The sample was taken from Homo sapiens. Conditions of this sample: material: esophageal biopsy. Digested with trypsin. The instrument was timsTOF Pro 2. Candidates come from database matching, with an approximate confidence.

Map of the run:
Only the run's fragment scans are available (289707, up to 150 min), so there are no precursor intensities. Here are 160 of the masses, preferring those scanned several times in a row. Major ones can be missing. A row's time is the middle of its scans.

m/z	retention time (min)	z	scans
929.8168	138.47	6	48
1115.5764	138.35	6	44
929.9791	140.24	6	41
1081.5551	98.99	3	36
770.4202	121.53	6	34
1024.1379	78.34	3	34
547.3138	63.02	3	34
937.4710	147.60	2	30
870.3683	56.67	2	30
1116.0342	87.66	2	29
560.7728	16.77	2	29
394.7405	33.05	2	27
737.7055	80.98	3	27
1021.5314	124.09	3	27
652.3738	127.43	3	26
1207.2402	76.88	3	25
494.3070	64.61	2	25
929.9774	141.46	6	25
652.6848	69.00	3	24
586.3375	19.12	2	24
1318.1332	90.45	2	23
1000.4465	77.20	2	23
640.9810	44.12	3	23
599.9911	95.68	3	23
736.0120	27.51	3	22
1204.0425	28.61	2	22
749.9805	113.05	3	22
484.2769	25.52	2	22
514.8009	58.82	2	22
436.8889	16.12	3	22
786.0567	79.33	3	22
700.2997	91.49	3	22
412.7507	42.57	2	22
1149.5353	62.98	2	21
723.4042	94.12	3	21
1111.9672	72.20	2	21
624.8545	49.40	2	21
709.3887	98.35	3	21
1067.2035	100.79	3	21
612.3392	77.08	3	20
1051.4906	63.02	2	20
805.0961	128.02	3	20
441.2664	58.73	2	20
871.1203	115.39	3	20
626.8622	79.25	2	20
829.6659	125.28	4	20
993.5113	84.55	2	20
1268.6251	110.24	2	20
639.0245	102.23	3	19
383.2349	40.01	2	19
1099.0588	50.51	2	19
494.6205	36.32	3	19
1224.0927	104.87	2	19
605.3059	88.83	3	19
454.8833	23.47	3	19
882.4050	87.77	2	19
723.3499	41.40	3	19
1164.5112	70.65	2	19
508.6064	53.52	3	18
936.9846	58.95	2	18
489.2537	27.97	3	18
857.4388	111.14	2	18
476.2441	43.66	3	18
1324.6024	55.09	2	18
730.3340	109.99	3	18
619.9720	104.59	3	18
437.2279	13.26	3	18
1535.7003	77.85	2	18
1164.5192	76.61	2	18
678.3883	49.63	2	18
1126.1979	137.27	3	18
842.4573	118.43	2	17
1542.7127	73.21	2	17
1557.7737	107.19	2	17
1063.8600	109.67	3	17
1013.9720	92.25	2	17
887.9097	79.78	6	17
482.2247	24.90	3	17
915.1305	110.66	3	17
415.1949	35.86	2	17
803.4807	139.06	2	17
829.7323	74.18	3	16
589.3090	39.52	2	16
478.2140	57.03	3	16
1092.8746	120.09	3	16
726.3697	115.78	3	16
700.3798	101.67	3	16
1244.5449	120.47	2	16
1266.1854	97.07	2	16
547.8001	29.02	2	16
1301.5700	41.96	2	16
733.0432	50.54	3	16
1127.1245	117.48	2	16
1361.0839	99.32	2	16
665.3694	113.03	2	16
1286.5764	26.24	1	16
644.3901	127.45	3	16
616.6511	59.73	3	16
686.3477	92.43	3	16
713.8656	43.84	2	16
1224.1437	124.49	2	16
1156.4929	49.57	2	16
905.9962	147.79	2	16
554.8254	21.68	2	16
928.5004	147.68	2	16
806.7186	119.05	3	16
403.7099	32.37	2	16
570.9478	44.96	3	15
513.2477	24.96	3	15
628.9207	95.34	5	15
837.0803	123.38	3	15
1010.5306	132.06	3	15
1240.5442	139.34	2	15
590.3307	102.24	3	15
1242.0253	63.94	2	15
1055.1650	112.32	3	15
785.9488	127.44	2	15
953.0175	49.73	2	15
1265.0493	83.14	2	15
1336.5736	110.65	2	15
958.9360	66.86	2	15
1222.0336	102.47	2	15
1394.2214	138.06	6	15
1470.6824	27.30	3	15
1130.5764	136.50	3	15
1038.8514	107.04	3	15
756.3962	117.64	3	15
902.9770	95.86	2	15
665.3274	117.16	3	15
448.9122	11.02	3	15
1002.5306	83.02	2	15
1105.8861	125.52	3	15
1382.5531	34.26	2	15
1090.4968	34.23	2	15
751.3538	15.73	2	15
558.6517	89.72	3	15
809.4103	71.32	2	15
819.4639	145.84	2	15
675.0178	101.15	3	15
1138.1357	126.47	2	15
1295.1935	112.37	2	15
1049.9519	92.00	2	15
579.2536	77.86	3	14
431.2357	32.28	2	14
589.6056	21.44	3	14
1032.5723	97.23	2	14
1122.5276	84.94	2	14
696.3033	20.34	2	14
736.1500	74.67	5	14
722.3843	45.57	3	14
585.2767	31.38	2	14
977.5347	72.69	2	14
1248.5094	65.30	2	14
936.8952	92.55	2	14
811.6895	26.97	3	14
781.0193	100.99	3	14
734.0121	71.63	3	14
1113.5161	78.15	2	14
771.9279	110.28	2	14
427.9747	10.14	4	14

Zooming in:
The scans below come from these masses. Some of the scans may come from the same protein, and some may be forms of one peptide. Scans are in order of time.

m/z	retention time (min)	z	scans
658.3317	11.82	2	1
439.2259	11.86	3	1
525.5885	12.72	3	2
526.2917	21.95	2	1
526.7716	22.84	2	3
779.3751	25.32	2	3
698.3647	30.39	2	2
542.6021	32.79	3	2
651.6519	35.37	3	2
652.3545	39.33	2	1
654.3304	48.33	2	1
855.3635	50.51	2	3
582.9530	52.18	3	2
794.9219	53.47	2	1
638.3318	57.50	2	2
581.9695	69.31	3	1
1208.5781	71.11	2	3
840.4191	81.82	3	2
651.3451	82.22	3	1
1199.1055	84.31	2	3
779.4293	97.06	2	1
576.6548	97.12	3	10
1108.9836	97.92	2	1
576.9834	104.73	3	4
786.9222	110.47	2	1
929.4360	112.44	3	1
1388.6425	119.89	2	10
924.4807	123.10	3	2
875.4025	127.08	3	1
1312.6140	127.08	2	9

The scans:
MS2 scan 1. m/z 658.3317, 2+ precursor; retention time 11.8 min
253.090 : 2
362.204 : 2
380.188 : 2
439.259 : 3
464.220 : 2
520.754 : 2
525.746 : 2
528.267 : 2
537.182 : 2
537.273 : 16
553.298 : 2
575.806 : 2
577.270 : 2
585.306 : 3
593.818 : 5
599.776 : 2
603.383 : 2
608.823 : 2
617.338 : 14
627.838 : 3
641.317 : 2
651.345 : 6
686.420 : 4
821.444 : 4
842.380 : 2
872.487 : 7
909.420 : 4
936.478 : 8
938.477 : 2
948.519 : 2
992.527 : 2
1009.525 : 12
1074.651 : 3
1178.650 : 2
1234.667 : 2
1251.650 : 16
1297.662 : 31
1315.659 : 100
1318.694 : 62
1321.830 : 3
Best match: ELHDAM[Oxidation]KGLGTK
Assignment confidence: fairly high, 90%
Lower-ranked matches: n/a
Fragment assignments: 603.383 y6; 821.444 y8; 936.478 y9; 537.273 y10 2+; 593.818 y11 2+; 380.188 b3; 686.420 y7-CH4SO; 872.487 y9-CH4SO; 528.267 y10-H2O 2+; 585.306 y11-NH3 2+; 525.746 b10-H2O 2+; 1315.659 prec

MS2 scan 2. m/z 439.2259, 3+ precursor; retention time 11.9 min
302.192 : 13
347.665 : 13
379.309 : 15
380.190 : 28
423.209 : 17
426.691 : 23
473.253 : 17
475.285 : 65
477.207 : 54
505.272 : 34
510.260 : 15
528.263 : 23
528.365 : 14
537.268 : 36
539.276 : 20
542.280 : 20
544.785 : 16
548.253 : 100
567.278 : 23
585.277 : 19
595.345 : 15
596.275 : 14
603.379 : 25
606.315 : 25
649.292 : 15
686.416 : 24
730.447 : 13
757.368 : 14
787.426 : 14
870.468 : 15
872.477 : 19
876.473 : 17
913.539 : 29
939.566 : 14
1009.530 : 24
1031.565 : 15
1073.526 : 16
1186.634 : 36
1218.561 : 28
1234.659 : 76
The same neutral mass as scan 1, at another charge and at about the same time. Shared peaks include that scan's b3, y6 and y10 2+.
Best match: ELHDAM[Oxidation]KGLGTK
Assignment confidence: high, 99%
Lower-ranked matches: n/a
Fragment assignments: 475.285 y5; 603.379 y6; 302.192 y6 2+; 1073.526 y10; 537.268 y10 2+; 1186.634 y11; 380.190 b3; 585.277 b11 2+; 686.416 y7-CH4SO; 872.477 y9-CH4SO; 1009.530 y10-CH4SO; 505.272 y10-CH4SO 2+; 528.263 y10-H2O 2+; 477.207 b4-H2O; 548.253 b5-H2O; 649.292 b6-CH4SO

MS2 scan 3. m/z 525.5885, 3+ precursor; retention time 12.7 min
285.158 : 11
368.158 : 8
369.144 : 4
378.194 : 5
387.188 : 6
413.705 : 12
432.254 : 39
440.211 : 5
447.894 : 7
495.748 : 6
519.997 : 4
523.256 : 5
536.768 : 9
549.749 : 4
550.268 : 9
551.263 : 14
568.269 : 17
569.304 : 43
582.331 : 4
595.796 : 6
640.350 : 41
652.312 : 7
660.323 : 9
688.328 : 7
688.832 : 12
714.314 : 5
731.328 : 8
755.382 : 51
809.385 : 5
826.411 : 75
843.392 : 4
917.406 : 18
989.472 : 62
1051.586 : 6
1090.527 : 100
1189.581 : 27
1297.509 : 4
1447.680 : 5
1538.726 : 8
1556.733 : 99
Best match: QAGEVTYADAHKER
Assignment confidence: high, 99%
Lower-ranked matches: n/a
Fragment assignments: 432.254 y3; 569.304 y4; 285.158 y4 2+; 640.350 y5; 755.382 y6; 378.194 y6 2+; 826.411 y7; 413.705 y7 2+; 989.472 y8; 1090.527 y9; 1189.581 y10; 688.328 y12 2+; 809.385 y7-NH3; 536.768 y9-H2O 2+; 368.158 b4-H2O; 369.144 b4-NH3; 568.269 b6-H2O; 731.328 b7-H2O; 917.406 b9-H2O; 387.188 internal-GEVT

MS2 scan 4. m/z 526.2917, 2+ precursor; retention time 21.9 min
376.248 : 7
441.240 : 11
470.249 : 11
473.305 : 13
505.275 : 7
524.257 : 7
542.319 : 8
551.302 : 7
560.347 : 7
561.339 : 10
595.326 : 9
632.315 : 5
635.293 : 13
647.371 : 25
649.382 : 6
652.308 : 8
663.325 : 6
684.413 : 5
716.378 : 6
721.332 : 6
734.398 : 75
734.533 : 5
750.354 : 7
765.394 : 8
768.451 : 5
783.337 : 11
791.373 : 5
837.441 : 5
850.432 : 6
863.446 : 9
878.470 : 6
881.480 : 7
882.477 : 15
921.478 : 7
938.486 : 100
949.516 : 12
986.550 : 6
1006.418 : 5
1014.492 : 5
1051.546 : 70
Best match: LGFSSSPTKK
Assignment confidence: high, 99%
Lower-ranked matches: n/a
Fragment assignments: 376.248 y3; 473.305 y4; 560.347 y5; 647.371 y6; 734.398 y7; 881.480 y8; 441.240 y8 2+; 938.486 y9; 542.319 y5-H2O; 863.446 y8-H2O; 921.478 y9-NH3

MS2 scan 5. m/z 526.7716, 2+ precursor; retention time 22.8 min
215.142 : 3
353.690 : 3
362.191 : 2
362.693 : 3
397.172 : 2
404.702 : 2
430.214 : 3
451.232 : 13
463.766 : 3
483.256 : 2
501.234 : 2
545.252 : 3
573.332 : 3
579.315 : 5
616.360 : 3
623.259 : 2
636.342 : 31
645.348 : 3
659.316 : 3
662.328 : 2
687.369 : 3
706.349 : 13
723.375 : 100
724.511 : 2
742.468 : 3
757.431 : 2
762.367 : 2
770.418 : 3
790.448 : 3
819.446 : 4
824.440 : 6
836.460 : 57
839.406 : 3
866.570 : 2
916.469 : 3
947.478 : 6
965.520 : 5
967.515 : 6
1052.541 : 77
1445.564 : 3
Best match: SELSGKFER
Assignment confidence: high, 99%
Lower-ranked matches: n/a
Fragment assignments: 451.232 y3; 579.315 y4; 636.342 y5; 723.375 y6; 362.191 y6 2+; 836.460 y7; 965.520 y8; 483.256 y8 2+; 706.349 y6-NH3; 819.446 y7-NH3; 947.478 y8-H2O

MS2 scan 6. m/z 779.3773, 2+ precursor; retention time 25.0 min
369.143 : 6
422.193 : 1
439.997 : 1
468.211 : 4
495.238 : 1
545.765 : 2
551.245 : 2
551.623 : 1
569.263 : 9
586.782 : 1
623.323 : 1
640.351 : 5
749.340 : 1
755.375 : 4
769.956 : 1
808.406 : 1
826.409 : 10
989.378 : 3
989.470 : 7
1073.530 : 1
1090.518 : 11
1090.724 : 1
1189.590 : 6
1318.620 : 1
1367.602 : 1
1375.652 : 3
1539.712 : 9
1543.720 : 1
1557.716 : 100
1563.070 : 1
Relative to scan 3, this peptide measures about 17.00 Da lighter. Recurring here: scan 3's y5, y6, y7, y8, y9 and y10.
Best match: [Gln->pyro-Glu]-QAGEVTYADAHKER
Assignment confidence: fairly high, 90%
Lower-ranked matches: n/a
Fragment assignments: 640.351 y5; 755.375 y6; 826.409 y7; 989.470 y8; 495.238 y8 2+; 1090.518 y9; 545.765 y9 2+; 1189.590 y10; 1318.620 y11; 1375.652 y12; 369.143 b4; 468.211 b5; 569.263 b6; 623.323 y5-NH3; 808.406 y7-H2O; 586.782 y10-NH3 2+; 551.245 b6-H2O; 1557.716 prec

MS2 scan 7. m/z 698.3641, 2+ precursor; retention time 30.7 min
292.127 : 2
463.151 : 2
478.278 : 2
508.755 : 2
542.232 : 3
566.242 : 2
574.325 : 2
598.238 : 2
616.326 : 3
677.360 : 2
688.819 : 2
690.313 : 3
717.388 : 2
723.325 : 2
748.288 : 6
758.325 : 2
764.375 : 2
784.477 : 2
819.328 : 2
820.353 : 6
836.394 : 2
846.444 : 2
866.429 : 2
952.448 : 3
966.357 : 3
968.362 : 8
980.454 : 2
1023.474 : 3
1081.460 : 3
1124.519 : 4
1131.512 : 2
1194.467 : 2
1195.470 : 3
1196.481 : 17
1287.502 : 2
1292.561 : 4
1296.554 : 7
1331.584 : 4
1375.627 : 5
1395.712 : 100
Best match: unassigned

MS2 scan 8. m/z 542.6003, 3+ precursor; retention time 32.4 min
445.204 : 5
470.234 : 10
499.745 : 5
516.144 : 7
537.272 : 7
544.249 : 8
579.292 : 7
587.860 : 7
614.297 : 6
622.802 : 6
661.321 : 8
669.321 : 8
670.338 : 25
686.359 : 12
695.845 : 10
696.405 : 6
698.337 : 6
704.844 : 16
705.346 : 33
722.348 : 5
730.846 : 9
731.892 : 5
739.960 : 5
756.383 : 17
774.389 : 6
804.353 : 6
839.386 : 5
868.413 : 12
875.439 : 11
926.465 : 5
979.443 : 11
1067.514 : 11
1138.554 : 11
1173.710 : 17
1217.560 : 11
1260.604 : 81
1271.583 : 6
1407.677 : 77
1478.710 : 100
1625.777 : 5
Best match: FAFSTEKEPERER
Assignment confidence: fairly high, 90%
Lower-ranked matches: n/a
Fragment assignments: 686.359 y5; 1260.604 y10; 1407.677 y11; 1478.710 y12; 669.321 y5-NH3; 926.465 y7-NH3; 695.845 y11-NH3 2+; 730.846 y12-H2O 2+

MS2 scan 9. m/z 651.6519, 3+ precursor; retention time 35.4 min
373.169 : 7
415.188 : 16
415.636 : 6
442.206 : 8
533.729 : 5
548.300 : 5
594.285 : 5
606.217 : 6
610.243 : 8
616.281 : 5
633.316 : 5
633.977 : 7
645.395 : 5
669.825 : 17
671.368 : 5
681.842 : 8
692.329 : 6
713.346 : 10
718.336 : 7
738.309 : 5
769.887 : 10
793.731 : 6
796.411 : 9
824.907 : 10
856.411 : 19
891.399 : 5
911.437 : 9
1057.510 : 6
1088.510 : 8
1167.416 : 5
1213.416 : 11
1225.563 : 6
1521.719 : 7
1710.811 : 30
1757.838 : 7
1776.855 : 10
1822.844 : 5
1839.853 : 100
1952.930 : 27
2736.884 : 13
Best match: LEGDLSLADKDM[Oxidation]TAKDSK
Assignment confidence: fairly high, 90%
Lower-ranked matches: n/a
Fragment assignments: 548.300 y5; 1225.563 y11; 669.825 y12 2+; 713.346 y13 2+; 769.887 y14 2+; 1710.811 y16; 1839.853 y17; 1521.719 y14-NH3; 1822.844 y17-NH3; 911.437 y17-H2O 2+; 1952.930 prec; 373.169 internal-GDLS

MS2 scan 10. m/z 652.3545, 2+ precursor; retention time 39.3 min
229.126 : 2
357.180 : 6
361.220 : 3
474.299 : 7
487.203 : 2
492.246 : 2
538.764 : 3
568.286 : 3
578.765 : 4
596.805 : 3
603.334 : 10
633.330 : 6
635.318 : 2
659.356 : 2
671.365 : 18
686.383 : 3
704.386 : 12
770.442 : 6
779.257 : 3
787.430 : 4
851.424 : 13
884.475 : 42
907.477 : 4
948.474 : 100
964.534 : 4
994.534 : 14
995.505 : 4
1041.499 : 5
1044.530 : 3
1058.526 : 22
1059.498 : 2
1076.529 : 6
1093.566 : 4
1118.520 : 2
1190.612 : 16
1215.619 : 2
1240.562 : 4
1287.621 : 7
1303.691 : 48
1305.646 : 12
Best match: LPEGHVPEGAGLK
Assignment confidence: high, 99%
Lower-ranked matches: n/a
Fragment assignments: 671.365 y7; 770.442 y8; 964.534 y10; 1093.566 y11; 1190.612 y12; 633.330 b6; 1044.530 b11; 1076.529 y11-NH3; 538.764 y11-NH3 2+

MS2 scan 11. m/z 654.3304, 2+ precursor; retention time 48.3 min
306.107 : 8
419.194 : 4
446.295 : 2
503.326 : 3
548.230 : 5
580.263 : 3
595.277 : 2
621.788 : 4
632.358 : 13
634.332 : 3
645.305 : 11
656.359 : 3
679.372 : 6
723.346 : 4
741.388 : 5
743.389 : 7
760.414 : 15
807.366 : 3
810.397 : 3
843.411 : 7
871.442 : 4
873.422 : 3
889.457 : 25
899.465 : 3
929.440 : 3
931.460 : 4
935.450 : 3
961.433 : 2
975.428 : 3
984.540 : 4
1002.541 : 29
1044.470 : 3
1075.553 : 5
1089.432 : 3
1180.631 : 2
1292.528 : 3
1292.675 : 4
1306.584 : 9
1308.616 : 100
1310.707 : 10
Best match: SW[Dioxidation]IEQEGVTVK
Assignment confidence: fairly high, 90%
Lower-ranked matches: n/a
Fragment assignments: 446.295 y4; 632.358 y6; 760.414 y7; 889.457 y8; 1002.541 y9; 306.107 b2; 419.194 b3; 548.230 b4; 743.389 y7-NH3; 871.442 y8-H2O; 984.540 y9-H2O; 1044.470 b9-H2O

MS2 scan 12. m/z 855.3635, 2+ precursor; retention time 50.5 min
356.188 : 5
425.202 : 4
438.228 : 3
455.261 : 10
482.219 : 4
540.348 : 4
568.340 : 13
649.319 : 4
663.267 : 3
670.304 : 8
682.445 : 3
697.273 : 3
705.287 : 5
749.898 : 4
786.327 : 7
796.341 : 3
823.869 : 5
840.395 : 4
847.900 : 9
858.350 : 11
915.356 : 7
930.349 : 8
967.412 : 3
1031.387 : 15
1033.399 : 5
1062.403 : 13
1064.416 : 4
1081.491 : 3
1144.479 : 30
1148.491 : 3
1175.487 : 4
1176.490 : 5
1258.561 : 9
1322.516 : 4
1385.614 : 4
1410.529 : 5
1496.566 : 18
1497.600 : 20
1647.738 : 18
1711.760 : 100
Best match: TLSSM[Oxidation]IM[Oxidation]EDTSGDYK
Assignment confidence: fairly high, 90%
Lower-ranked matches: n/a
Fragment assignments: 425.202 y3; 482.219 y4; 670.304 y6; 649.319 b6; 796.341 y14-NH3 2+

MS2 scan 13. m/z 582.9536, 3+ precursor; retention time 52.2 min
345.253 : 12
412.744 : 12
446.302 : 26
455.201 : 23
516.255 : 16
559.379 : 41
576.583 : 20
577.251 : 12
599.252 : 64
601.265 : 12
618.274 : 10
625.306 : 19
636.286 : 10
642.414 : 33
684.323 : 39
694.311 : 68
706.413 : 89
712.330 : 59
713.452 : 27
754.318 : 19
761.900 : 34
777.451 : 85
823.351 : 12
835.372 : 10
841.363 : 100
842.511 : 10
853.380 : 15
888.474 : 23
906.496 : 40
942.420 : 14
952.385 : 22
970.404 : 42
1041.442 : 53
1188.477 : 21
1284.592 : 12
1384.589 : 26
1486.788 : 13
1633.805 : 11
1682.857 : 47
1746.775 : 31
Best match: SETHGSLEEAM[Oxidation]LTVVK
Assignment confidence: high, 99%
Lower-ranked matches: n/a
Fragment assignments: 345.253 y3; 446.302 y4; 559.379 y5; 706.413 y6; 777.451 y7; 906.496 y8; 599.252 b6; 712.330 b7; 841.363 b8; 970.404 b9; 1041.442 b10; 1188.477 b11; 642.414 y6-CH4SO; 713.452 y7-CH4SO; 888.474 y8-H2O; 694.311 b7-H2O; 823.351 b8-H2O; 952.385 b9-H2O; 1384.589 b13-H2O

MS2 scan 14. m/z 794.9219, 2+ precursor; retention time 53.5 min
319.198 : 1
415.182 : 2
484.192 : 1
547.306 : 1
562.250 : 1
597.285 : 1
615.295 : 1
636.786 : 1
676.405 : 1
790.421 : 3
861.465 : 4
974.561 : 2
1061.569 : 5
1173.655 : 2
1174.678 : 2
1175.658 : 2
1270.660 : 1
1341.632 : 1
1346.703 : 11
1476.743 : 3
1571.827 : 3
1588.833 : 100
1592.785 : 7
Best match: none found

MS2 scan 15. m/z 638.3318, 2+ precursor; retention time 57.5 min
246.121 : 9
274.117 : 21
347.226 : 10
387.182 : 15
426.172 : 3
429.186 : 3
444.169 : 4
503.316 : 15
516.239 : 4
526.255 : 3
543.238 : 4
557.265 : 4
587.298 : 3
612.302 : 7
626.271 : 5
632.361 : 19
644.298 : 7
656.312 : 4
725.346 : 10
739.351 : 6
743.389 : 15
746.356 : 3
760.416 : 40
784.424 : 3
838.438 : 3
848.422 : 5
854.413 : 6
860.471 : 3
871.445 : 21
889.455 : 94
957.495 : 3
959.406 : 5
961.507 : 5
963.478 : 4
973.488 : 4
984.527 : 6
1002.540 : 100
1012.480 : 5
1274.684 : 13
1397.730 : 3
Relative to scan 11, the neutral mass is about 32.00 Da lighter. Shared peaks include scan 11's y6, y7, y8 and y9. Moved by the same mass: scan 11's b2 to 274.117, b4 to 516.239.
Best match: SWIEQEGVTVK
Assignment confidence: high, 99%
Lower-ranked matches: n/a
Fragment assignments: 347.226 y3; 503.316 y5; 632.361 y6; 760.416 y7; 889.455 y8; 1002.540 y9; 274.117 b2; 516.239 b4; 644.298 b5; 743.389 y7-NH3; 871.445 y8-H2O; 984.527 y9-H2O; 246.121 a2; 387.182 internal-EGVT; 444.169 internal-EQEG; 557.265 internal-WIEQ

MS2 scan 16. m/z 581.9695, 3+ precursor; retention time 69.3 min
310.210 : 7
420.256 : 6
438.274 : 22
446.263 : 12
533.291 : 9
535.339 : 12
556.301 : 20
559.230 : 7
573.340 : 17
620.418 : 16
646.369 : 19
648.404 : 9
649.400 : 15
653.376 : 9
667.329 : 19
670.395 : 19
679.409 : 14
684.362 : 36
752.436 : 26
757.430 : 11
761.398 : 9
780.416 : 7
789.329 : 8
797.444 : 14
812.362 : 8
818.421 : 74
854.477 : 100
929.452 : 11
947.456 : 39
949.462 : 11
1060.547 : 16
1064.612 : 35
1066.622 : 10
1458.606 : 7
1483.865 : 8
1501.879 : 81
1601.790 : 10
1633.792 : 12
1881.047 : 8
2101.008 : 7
Best match: AKLDGAQLEGDLSLADK
Assignment confidence: high, 99%
Lower-ranked matches: n/a
Fragment assignments: 446.263 y4; 533.291 y5; 646.369 y6; 761.398 y7; 818.421 y8; 947.456 y9; 1060.547 y10; 556.301 b6; 684.362 b7; 797.444 b8; 929.452 y9-H2O; 667.329 b7-NH3; 780.416 b8-NH3
Looks chimeric with: LQPVLQPLPSPGVGGKR, 3+, precursor 581.68. Ions: 573.340 y6; 670.395 y7; 679.409 b6; 757.430 y8; 854.477 y9; 1064.612 y11; 1501.879 y15

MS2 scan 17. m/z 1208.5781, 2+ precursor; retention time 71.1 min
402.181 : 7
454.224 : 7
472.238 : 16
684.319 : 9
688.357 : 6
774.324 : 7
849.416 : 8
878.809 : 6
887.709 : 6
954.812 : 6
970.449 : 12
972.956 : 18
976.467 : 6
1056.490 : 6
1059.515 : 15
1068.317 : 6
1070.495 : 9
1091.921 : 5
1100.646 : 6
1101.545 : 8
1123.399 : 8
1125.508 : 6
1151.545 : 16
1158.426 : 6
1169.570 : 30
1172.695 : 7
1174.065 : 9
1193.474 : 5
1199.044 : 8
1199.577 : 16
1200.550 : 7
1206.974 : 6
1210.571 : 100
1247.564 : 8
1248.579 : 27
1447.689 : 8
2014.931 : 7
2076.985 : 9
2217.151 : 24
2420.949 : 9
Best match: AEVTAPDGEVSLPSM[Oxidation]EVDVQAQK
Assignment confidence: fairly high, 90%
Lower-ranked matches: n/a
Fragment assignments: 688.357 y6; 1447.689 y13; 972.956 y18 2+; 472.238 b5; 684.319 b7; 1056.490 b11; 1169.570 b12; 454.224 b5-H2O; 1151.545 b12-H2O; 1199.577 prec-H2O 2+

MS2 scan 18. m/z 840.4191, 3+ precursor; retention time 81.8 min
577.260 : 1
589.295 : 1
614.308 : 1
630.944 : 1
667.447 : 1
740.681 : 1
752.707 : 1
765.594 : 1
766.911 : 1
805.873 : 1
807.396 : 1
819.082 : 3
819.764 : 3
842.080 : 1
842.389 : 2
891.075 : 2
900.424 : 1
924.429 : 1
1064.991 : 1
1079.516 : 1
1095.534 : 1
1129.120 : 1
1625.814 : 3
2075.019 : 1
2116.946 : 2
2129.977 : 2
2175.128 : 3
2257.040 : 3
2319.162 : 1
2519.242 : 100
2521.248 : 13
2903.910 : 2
Best match: SIEDSIKSETHGSLEEAM[Oxidation]LTVVK
Assignment confidence: low, 60%
Lower-ranked matches: n/a
Fragment assignments: 1095.534 y20 2+; 2319.162 y21; 614.308 b11 2+; 807.396 b15 2+; 1079.516 b20-NH3 2+; 2257.040 b21-NH3; 2519.242 prec

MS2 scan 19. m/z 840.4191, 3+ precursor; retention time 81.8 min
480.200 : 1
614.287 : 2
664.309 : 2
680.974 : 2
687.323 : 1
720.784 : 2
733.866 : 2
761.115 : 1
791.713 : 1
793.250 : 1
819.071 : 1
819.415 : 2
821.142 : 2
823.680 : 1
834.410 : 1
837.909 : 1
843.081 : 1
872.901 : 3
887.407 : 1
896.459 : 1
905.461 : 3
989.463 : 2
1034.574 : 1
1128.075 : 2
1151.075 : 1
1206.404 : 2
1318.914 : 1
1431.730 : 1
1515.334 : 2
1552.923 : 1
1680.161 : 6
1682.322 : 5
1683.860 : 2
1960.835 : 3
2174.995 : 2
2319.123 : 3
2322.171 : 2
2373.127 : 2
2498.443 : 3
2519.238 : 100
Best match: SIEDSIKSETHGSLEEAM[Oxidation]LTVVK
Assignment confidence: low, 60%
Lower-ranked matches: n/a
Fragment assignments: 2319.123 y21; 989.463 b9; 614.287 b11 2+; 1960.835 b18; 2174.995 b20; 2373.127 b22; 1151.075 y21-H2O 2+; 733.866 b14-H2O 2+; 834.410 prec-H2O 3+; 2519.238 prec

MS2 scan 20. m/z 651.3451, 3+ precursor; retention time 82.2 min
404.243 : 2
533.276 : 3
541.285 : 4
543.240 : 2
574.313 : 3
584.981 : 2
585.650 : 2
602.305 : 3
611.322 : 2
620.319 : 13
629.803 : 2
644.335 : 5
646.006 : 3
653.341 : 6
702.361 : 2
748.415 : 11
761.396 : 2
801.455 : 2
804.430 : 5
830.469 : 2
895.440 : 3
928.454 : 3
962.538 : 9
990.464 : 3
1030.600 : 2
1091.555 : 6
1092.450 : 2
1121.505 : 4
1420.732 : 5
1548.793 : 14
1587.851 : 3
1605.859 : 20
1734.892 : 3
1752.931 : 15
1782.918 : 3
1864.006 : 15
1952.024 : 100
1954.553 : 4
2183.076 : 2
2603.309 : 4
Best match: AQFGKDLTETLKSELSGK
Assignment confidence: fairly high, 90%
Lower-ranked matches: n/a
Fragment assignments: 404.243 y4; 620.319 y6; 748.415 y7; 962.538 y9; 1420.732 y13; 1605.859 y15; 1752.931 y16; 584.981 y16 3+; 990.464 b9; 1091.555 b10; 1548.793 b14; 602.305 y6-H2O; 702.361 y13-NH3 2+; 1587.851 y15-H2O; 1734.892 y16-H2O; 1864.006 y17-NH3; 1952.024 prec

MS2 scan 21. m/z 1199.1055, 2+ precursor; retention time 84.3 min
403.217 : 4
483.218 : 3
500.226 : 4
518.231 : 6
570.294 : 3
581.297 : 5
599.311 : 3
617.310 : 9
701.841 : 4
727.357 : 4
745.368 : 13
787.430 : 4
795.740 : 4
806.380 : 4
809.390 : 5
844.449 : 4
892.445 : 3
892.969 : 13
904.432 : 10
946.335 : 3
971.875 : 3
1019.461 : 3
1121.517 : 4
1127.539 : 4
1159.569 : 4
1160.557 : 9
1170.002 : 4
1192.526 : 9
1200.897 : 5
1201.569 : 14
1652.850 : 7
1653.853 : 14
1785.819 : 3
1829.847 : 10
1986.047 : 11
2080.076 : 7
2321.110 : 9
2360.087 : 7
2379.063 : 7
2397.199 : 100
Best match: TTDLSVQPPSADLEVQAGQVDVK
Assignment confidence: low, 60%
Lower-ranked matches: n/a
Fragment assignments: 844.449 y8; 1652.850 y16; 2080.076 y20; 617.310 b6; 745.368 b7; 500.226 b5-H2O; 727.357 b7-H2O; 2397.199 prec

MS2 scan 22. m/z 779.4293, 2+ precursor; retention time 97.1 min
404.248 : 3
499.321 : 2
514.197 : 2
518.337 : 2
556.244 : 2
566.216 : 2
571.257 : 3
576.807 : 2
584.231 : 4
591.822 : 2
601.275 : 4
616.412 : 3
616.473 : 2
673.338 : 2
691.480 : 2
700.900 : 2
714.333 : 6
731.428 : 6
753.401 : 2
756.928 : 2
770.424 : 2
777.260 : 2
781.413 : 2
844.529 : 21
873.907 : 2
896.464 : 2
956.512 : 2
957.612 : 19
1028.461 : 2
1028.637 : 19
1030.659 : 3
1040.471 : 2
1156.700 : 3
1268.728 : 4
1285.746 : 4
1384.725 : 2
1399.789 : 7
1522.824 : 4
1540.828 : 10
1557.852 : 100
Best match: GTNEQAIIDVLTKR
Assignment confidence: high, 99%
Lower-ranked matches: n/a
Fragment assignments: 616.412 y5; 731.428 y6; 844.529 y7; 957.612 y8; 1028.637 y9; 1156.700 y10; 1285.746 y11; 1399.789 y12; 714.333 b7; 1268.728 y11-NH3; 584.231 b6-NH3; 770.424 prec-H2O 2+; 1557.852 prec

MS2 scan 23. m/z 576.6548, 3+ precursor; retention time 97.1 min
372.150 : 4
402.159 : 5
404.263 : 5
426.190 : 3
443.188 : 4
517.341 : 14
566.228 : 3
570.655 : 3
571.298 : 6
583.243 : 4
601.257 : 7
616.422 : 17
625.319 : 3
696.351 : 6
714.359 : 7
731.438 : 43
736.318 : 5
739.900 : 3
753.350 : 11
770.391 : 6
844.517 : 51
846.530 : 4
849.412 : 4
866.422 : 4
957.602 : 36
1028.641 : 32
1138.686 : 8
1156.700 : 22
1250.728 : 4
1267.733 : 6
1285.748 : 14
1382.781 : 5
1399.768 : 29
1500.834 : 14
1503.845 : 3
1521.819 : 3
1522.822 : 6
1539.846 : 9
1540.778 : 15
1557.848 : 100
Against scan 22, this peptide measures about 170.10 Da heavier. Recurring here: scan 22's y5, y6, y7, y8, y9, y10, y11 and y12.
Best match: GIGTNEQAIIDVLTKR
Assignment confidence: high, 99%
Lower-ranked matches: n/a
Fragment assignments: 404.263 y3; 517.341 y4; 616.422 y5; 731.438 y6; 844.517 y7; 957.602 y8; 1028.641 y9; 1156.700 y10; 1285.748 y11; 1399.768 y12; 1500.834 y13; 1557.848 y14; 1138.686 y10-H2O; 1267.733 y11-H2O; 1382.781 y12-NH3; 1539.846 y14-H2O; 426.190 b5-NH3; 753.350 b8-H2O; 866.422 b9-H2O; 570.655 prec-H2O 3+; 372.150 internal-NEQ; 402.159 internal-GTNE; 443.188 internal-NEQA

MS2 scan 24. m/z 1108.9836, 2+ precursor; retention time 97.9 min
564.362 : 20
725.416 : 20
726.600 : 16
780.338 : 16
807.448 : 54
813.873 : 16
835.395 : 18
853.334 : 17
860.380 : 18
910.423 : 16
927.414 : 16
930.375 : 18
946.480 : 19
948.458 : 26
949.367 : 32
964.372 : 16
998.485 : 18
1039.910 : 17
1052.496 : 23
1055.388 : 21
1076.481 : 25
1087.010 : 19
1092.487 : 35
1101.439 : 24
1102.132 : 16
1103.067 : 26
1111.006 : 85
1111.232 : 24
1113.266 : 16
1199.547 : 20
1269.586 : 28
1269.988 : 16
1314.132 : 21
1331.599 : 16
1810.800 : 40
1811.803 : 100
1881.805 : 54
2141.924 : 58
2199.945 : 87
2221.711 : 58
Best match: FTSAPDDDVAM[Oxidation]DEPFLQFR
Assignment confidence: low, 60%
Lower-ranked matches: n/a
Fragment assignments: 807.448 y6; 1269.586 y10; 1810.800 y15; 1881.805 y16; 930.375 b9-H2O

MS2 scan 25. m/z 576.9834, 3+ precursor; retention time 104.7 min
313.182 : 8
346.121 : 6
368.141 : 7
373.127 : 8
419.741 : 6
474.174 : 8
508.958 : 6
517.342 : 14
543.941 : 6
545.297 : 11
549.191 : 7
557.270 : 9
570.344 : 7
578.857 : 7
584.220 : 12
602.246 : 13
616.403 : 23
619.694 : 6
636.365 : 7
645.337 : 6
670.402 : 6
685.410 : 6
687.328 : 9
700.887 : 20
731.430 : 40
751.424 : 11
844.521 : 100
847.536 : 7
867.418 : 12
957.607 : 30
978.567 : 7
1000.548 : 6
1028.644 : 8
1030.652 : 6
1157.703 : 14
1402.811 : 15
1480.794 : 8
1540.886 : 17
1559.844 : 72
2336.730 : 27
Compared with scan 23, the neutral mass is about 0.99 Da heavier. The peaks in common include scan 23's y4, y6, y7, y8 and y9.
Best match: GIGTN[Deamidated]EQAIIDVLTKR
Assignment confidence: fairly high, 90%
Lower-ranked matches: GIGTNEQ[Deamidated]AIIDVLTKR - very low, 10%
Fragment assignments for the first candidate: 517.342 y4; 616.403 y5; 731.430 y6; 844.521 y7; 957.607 y8; 1028.644 y9; 578.857 y10 2+; 700.887 y12 2+; 751.424 y13 2+; 570.344 y10-NH3 2+; 867.418 b9-H2O; 346.121 internal-TN[Deamidated]E

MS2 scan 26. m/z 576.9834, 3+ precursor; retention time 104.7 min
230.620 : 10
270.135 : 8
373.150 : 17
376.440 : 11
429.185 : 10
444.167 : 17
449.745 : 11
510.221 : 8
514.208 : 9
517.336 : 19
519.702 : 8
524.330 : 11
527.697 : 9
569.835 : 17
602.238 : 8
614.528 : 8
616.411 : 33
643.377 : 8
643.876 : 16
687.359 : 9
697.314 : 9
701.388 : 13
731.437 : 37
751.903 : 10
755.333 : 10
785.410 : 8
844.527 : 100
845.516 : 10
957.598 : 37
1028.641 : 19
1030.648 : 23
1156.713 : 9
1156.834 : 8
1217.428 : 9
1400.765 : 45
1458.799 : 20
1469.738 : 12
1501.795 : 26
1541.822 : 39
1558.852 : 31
The same precursor as scan 25 and at about the same time. Shared peaks include that scan's y4, y5, y6, y7, y8 and y9.
Best match: GIGTN[Deamidated]EQAIIDVLTKR
Assignment confidence: fairly high, 85%
Lower-ranked matches: n/a
Fragment assignments: 517.336 y4; 616.411 y5; 731.437 y6; 844.527 y7; 957.598 y8; 1028.641 y9; 1156.713 y10; 643.377 y11 2+; 1400.765 y12; 1501.795 y13; 1558.852 y14; 1541.822 y14-NH3; 755.333 b8-NH3; 444.167 internal-N[Deamidated]EQA

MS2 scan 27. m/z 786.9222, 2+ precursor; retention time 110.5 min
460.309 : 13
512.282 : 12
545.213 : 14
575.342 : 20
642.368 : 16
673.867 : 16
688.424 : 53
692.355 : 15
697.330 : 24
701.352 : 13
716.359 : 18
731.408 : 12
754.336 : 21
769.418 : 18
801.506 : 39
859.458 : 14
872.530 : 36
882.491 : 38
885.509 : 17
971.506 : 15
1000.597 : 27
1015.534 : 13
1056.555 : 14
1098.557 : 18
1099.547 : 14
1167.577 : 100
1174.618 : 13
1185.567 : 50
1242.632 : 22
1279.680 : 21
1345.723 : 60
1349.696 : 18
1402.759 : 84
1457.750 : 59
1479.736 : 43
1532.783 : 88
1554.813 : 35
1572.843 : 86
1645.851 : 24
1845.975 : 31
Relative to scan 25, this peptide measures about 156.10 Da lighter. Moved by the same mass: scan 25's y5 to 460.309 (y4 here), y6 to 575.342 (y5 here), y7 to 688.424 (y6 here), y8 to 801.506 (y7 here), y9 to 872.530 (y8 here).
Best match: GIGTN[Deamidated]EQAIIDVLTK
Assignment confidence: fairly high, 95%
Lower-ranked matches: n/a
Fragment assignments: 460.309 y4; 575.342 y5; 688.424 y6; 801.506 y7; 872.530 y8; 1000.597 y9; 1345.723 y12; 1402.759 y13; 754.336 b8-H2O; 1572.843 prec

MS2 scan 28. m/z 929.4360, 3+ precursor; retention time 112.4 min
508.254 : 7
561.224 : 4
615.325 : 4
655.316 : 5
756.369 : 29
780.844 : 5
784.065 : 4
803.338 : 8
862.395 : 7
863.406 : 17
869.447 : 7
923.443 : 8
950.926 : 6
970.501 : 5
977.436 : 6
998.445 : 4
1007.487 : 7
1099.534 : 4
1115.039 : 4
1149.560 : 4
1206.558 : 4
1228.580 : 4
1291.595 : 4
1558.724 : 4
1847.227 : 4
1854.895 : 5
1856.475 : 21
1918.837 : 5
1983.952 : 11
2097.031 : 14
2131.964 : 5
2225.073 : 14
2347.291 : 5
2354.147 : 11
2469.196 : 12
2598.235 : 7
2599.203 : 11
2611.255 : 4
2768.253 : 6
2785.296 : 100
Best match: STEDGAELEEQKLQEETITFFDAR
Assignment confidence: high, 99%
Lower-ranked matches: n/a
Fragment assignments: 508.254 y4; 655.316 y5; 756.369 y6; 869.447 y7; 970.501 y8; 1099.534 y9; 1228.580 y10; 1854.895 y15; 1983.952 y16; 2097.031 y17; 2354.147 y20; 2469.196 y21; 2598.235 y22; 561.224 b6; 803.338 b8; 1558.724 b14; 2131.964 b19; 950.926 b17-NH3 2+; 923.443 prec-H2O 3+

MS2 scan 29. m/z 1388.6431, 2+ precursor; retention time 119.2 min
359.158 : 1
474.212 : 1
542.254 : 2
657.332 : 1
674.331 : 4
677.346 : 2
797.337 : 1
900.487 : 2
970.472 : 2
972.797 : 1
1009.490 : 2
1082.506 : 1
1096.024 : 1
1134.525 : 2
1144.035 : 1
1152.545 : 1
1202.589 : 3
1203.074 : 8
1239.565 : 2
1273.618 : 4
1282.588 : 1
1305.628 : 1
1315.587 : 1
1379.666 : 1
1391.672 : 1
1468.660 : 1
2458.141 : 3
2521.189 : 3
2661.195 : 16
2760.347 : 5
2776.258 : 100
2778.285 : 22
Best match: TLSSM[Oxidation]IM[Oxidation]EDTSGDYKNALLSLVGSDP
Assignment confidence: low, 60%
Lower-ranked matches: n/a
Fragment assignments: 474.212 y5; 674.331 y7; 900.487 y9; 1273.618 b24 2+; 2661.195 b25; 2458.141 y23-NH3; 1379.666 prec-H2O 2+; 2776.258 prec

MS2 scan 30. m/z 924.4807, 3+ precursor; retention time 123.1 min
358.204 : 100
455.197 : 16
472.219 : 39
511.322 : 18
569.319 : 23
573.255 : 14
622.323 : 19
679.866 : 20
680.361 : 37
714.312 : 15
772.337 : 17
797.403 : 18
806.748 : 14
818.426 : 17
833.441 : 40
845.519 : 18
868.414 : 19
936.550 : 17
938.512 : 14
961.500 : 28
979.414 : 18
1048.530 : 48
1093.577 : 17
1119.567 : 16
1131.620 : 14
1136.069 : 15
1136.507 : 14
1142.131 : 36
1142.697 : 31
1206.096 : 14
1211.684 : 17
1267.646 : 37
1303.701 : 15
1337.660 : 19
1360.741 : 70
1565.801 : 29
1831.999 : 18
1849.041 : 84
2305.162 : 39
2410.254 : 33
Best match: SVDLEVQAGQVDVKLPEGHVPEGAGLK
Assignment confidence: low, 45%
Lower-ranked matches: PPPNKISSDM[Oxidation]PVSLRDALVFMELAK - very low, 10%
Fragment assignments for the first candidate: 1093.577 y11; 1303.701 y13

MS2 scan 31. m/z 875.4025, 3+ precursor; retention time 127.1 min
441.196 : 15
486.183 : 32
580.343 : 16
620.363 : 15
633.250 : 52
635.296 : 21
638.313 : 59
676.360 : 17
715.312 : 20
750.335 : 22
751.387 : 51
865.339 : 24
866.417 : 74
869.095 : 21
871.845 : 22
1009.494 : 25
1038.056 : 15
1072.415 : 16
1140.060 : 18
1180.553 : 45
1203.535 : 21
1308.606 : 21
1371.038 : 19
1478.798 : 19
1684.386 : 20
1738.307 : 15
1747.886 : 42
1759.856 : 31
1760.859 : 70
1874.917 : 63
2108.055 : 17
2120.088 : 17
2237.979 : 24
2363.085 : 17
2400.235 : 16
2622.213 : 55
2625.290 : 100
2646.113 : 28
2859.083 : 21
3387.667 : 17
Best match: DDVSSFVDPGLALQDAQDLYAAGEK
Assignment confidence: fairly high, 90%
Lower-ranked matches: n/a
Fragment assignments: 638.313 y6; 751.387 y7; 866.417 y8; 1180.553 y11; 1308.606 y12; 1759.856 y17; 1874.917 y18; 750.335 b7; 1203.535 b12; 486.183 b5-H2O; 633.250 b6-H2O; 580.343 internal-PGLALQ

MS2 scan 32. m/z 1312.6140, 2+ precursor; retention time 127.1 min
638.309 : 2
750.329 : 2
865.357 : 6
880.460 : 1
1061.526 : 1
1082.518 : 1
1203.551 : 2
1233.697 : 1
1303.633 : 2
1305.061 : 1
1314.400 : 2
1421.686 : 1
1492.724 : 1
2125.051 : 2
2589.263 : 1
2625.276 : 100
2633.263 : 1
Same neutral mass as scan 31, in a different charge state and at about the same time. Shared peaks include scan 31's b7, b12 and y6.
Best match: DDVSSFVDPGLALQDAQDLYAAGEK
Assignment confidence: low, 60%
Lower-ranked matches: n/a
Fragment assignments: 638.309 y6; 1421.686 y13; 1492.724 y14; 750.329 b7; 865.357 b8; 1203.551 b12

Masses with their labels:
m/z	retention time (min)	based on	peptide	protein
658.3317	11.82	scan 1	ELHDAM[Oxidation]KGLGTK	ANXA8 (or a close relative)
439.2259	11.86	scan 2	ELHDAM[Oxidation]KGLGTK	ANXA8 (or a close relative)
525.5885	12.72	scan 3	QAGEVTYADAHKER	SRSF6
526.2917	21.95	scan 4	LGFSSSPTKK	AHNAK2
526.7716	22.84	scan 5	SELSGKFER	ANXA8 (or a close relative)
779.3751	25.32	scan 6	[Gln->pyro-Glu]-QAGEVTYADAHKER	SRSF6
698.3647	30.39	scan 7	unlabelled	-
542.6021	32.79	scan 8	FAFSTEKEPERER	AHNAK2
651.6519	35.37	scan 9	LEGDLSLADKDM[Oxidation]TAKDSK	AHNAK2
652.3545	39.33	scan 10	LPEGHVPEGAGLK	AHNAK2
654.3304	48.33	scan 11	SW[Dioxidation]IEQEGVTVK	ANXA8
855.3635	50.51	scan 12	TLSSM[Oxidation]IM[Oxidation]EDTSGDYK	ANXA8 (or a close relative)
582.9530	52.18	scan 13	SETHGSLEEAM[Oxidation]LTVVK	ANXA8 (or a close relative)
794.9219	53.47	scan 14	unlabelled	-
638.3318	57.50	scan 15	SWIEQEGVTVK	ANXA8
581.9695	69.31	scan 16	AKLDGAQLEGDLSLADK	AHNAK2
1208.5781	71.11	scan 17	AEVTAPDGEVSLPSM[Oxidation]EVDVQAQK	AHNAK2
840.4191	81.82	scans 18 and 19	SIEDSIKSETHGSLEEAM[Oxidation]LTVVK (uncertain)	ANXA8 (or a close relative), if the peptide is right
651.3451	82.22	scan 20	AQFGKDLTETLKSELSGK	ANXA8 (or a close relative)
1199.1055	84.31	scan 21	TTDLSVQPPSADLEVQAGQVDVK (uncertain)	AHNAK2, if the peptide is right
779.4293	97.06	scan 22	GTNEQAIIDVLTKR	ANXA8 (or a close relative)
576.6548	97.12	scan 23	GIGTNEQAIIDVLTKR	ANXA8 (or a close relative)
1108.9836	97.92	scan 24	FTSAPDDDVAM[Oxidation]DEPFLQFR (uncertain)	FRMD8 (or a close relative), if the peptide is right
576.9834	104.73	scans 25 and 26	GIGTN[Deamidated]EQAIIDVLTKR (site uncertain)	ANXA8 (or a close relative)
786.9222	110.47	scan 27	GIGTN[Deamidated]EQAIIDVLTK	ANXA8 (or a close relative)
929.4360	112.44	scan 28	STEDGAELEEQKLQEETITFFDAR	AHNAK2
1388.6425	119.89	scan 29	TLSSM[Oxidation]IM[Oxidation]EDTSGDYKNALLSLVGSDP (uncertain)	ANXA8 (or a close relative), if the peptide is right
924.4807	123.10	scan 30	SVDLEVQAGQVDVKLPEGHVPEGAGLK (only a guess)	AHNAK2, if the peptide is right
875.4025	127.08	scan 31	DDVSSFVDPGLALQDAQDLYAAGEK	ANXA8
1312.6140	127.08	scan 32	DDVSSFVDPGLALQDAQDLYAAGEK (uncertain)	ANXA8, if the peptide is right

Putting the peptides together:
- Scans 1, 2, 5, 11, 12, 13, 15, 20, 22, 23, 25, 26, 27 and 31: 10 peptides of Annexin A8 (ANXA8, P13928). These scans cover residues 6-16, 36-51, 65-85, 101-112, 168-192, 234-249 and 302-316 of its 327 residues. 8 of the peptides could also come from a close relative. Scans 18, 19, 29 and 32 may belong here too.
- Scans 4, 8, 9, 10, 16, 17 and 28: 7 peptides of Protein AHNAK2 (AHNAK2, Q8IVF2). These scans cover residues 494-506, 950-972, 1633-1649, 1970-1987, 2056-2068, 5702-5711 and 5714-5737 of its 5795 residues. Scans 21 and 30 may belong here too.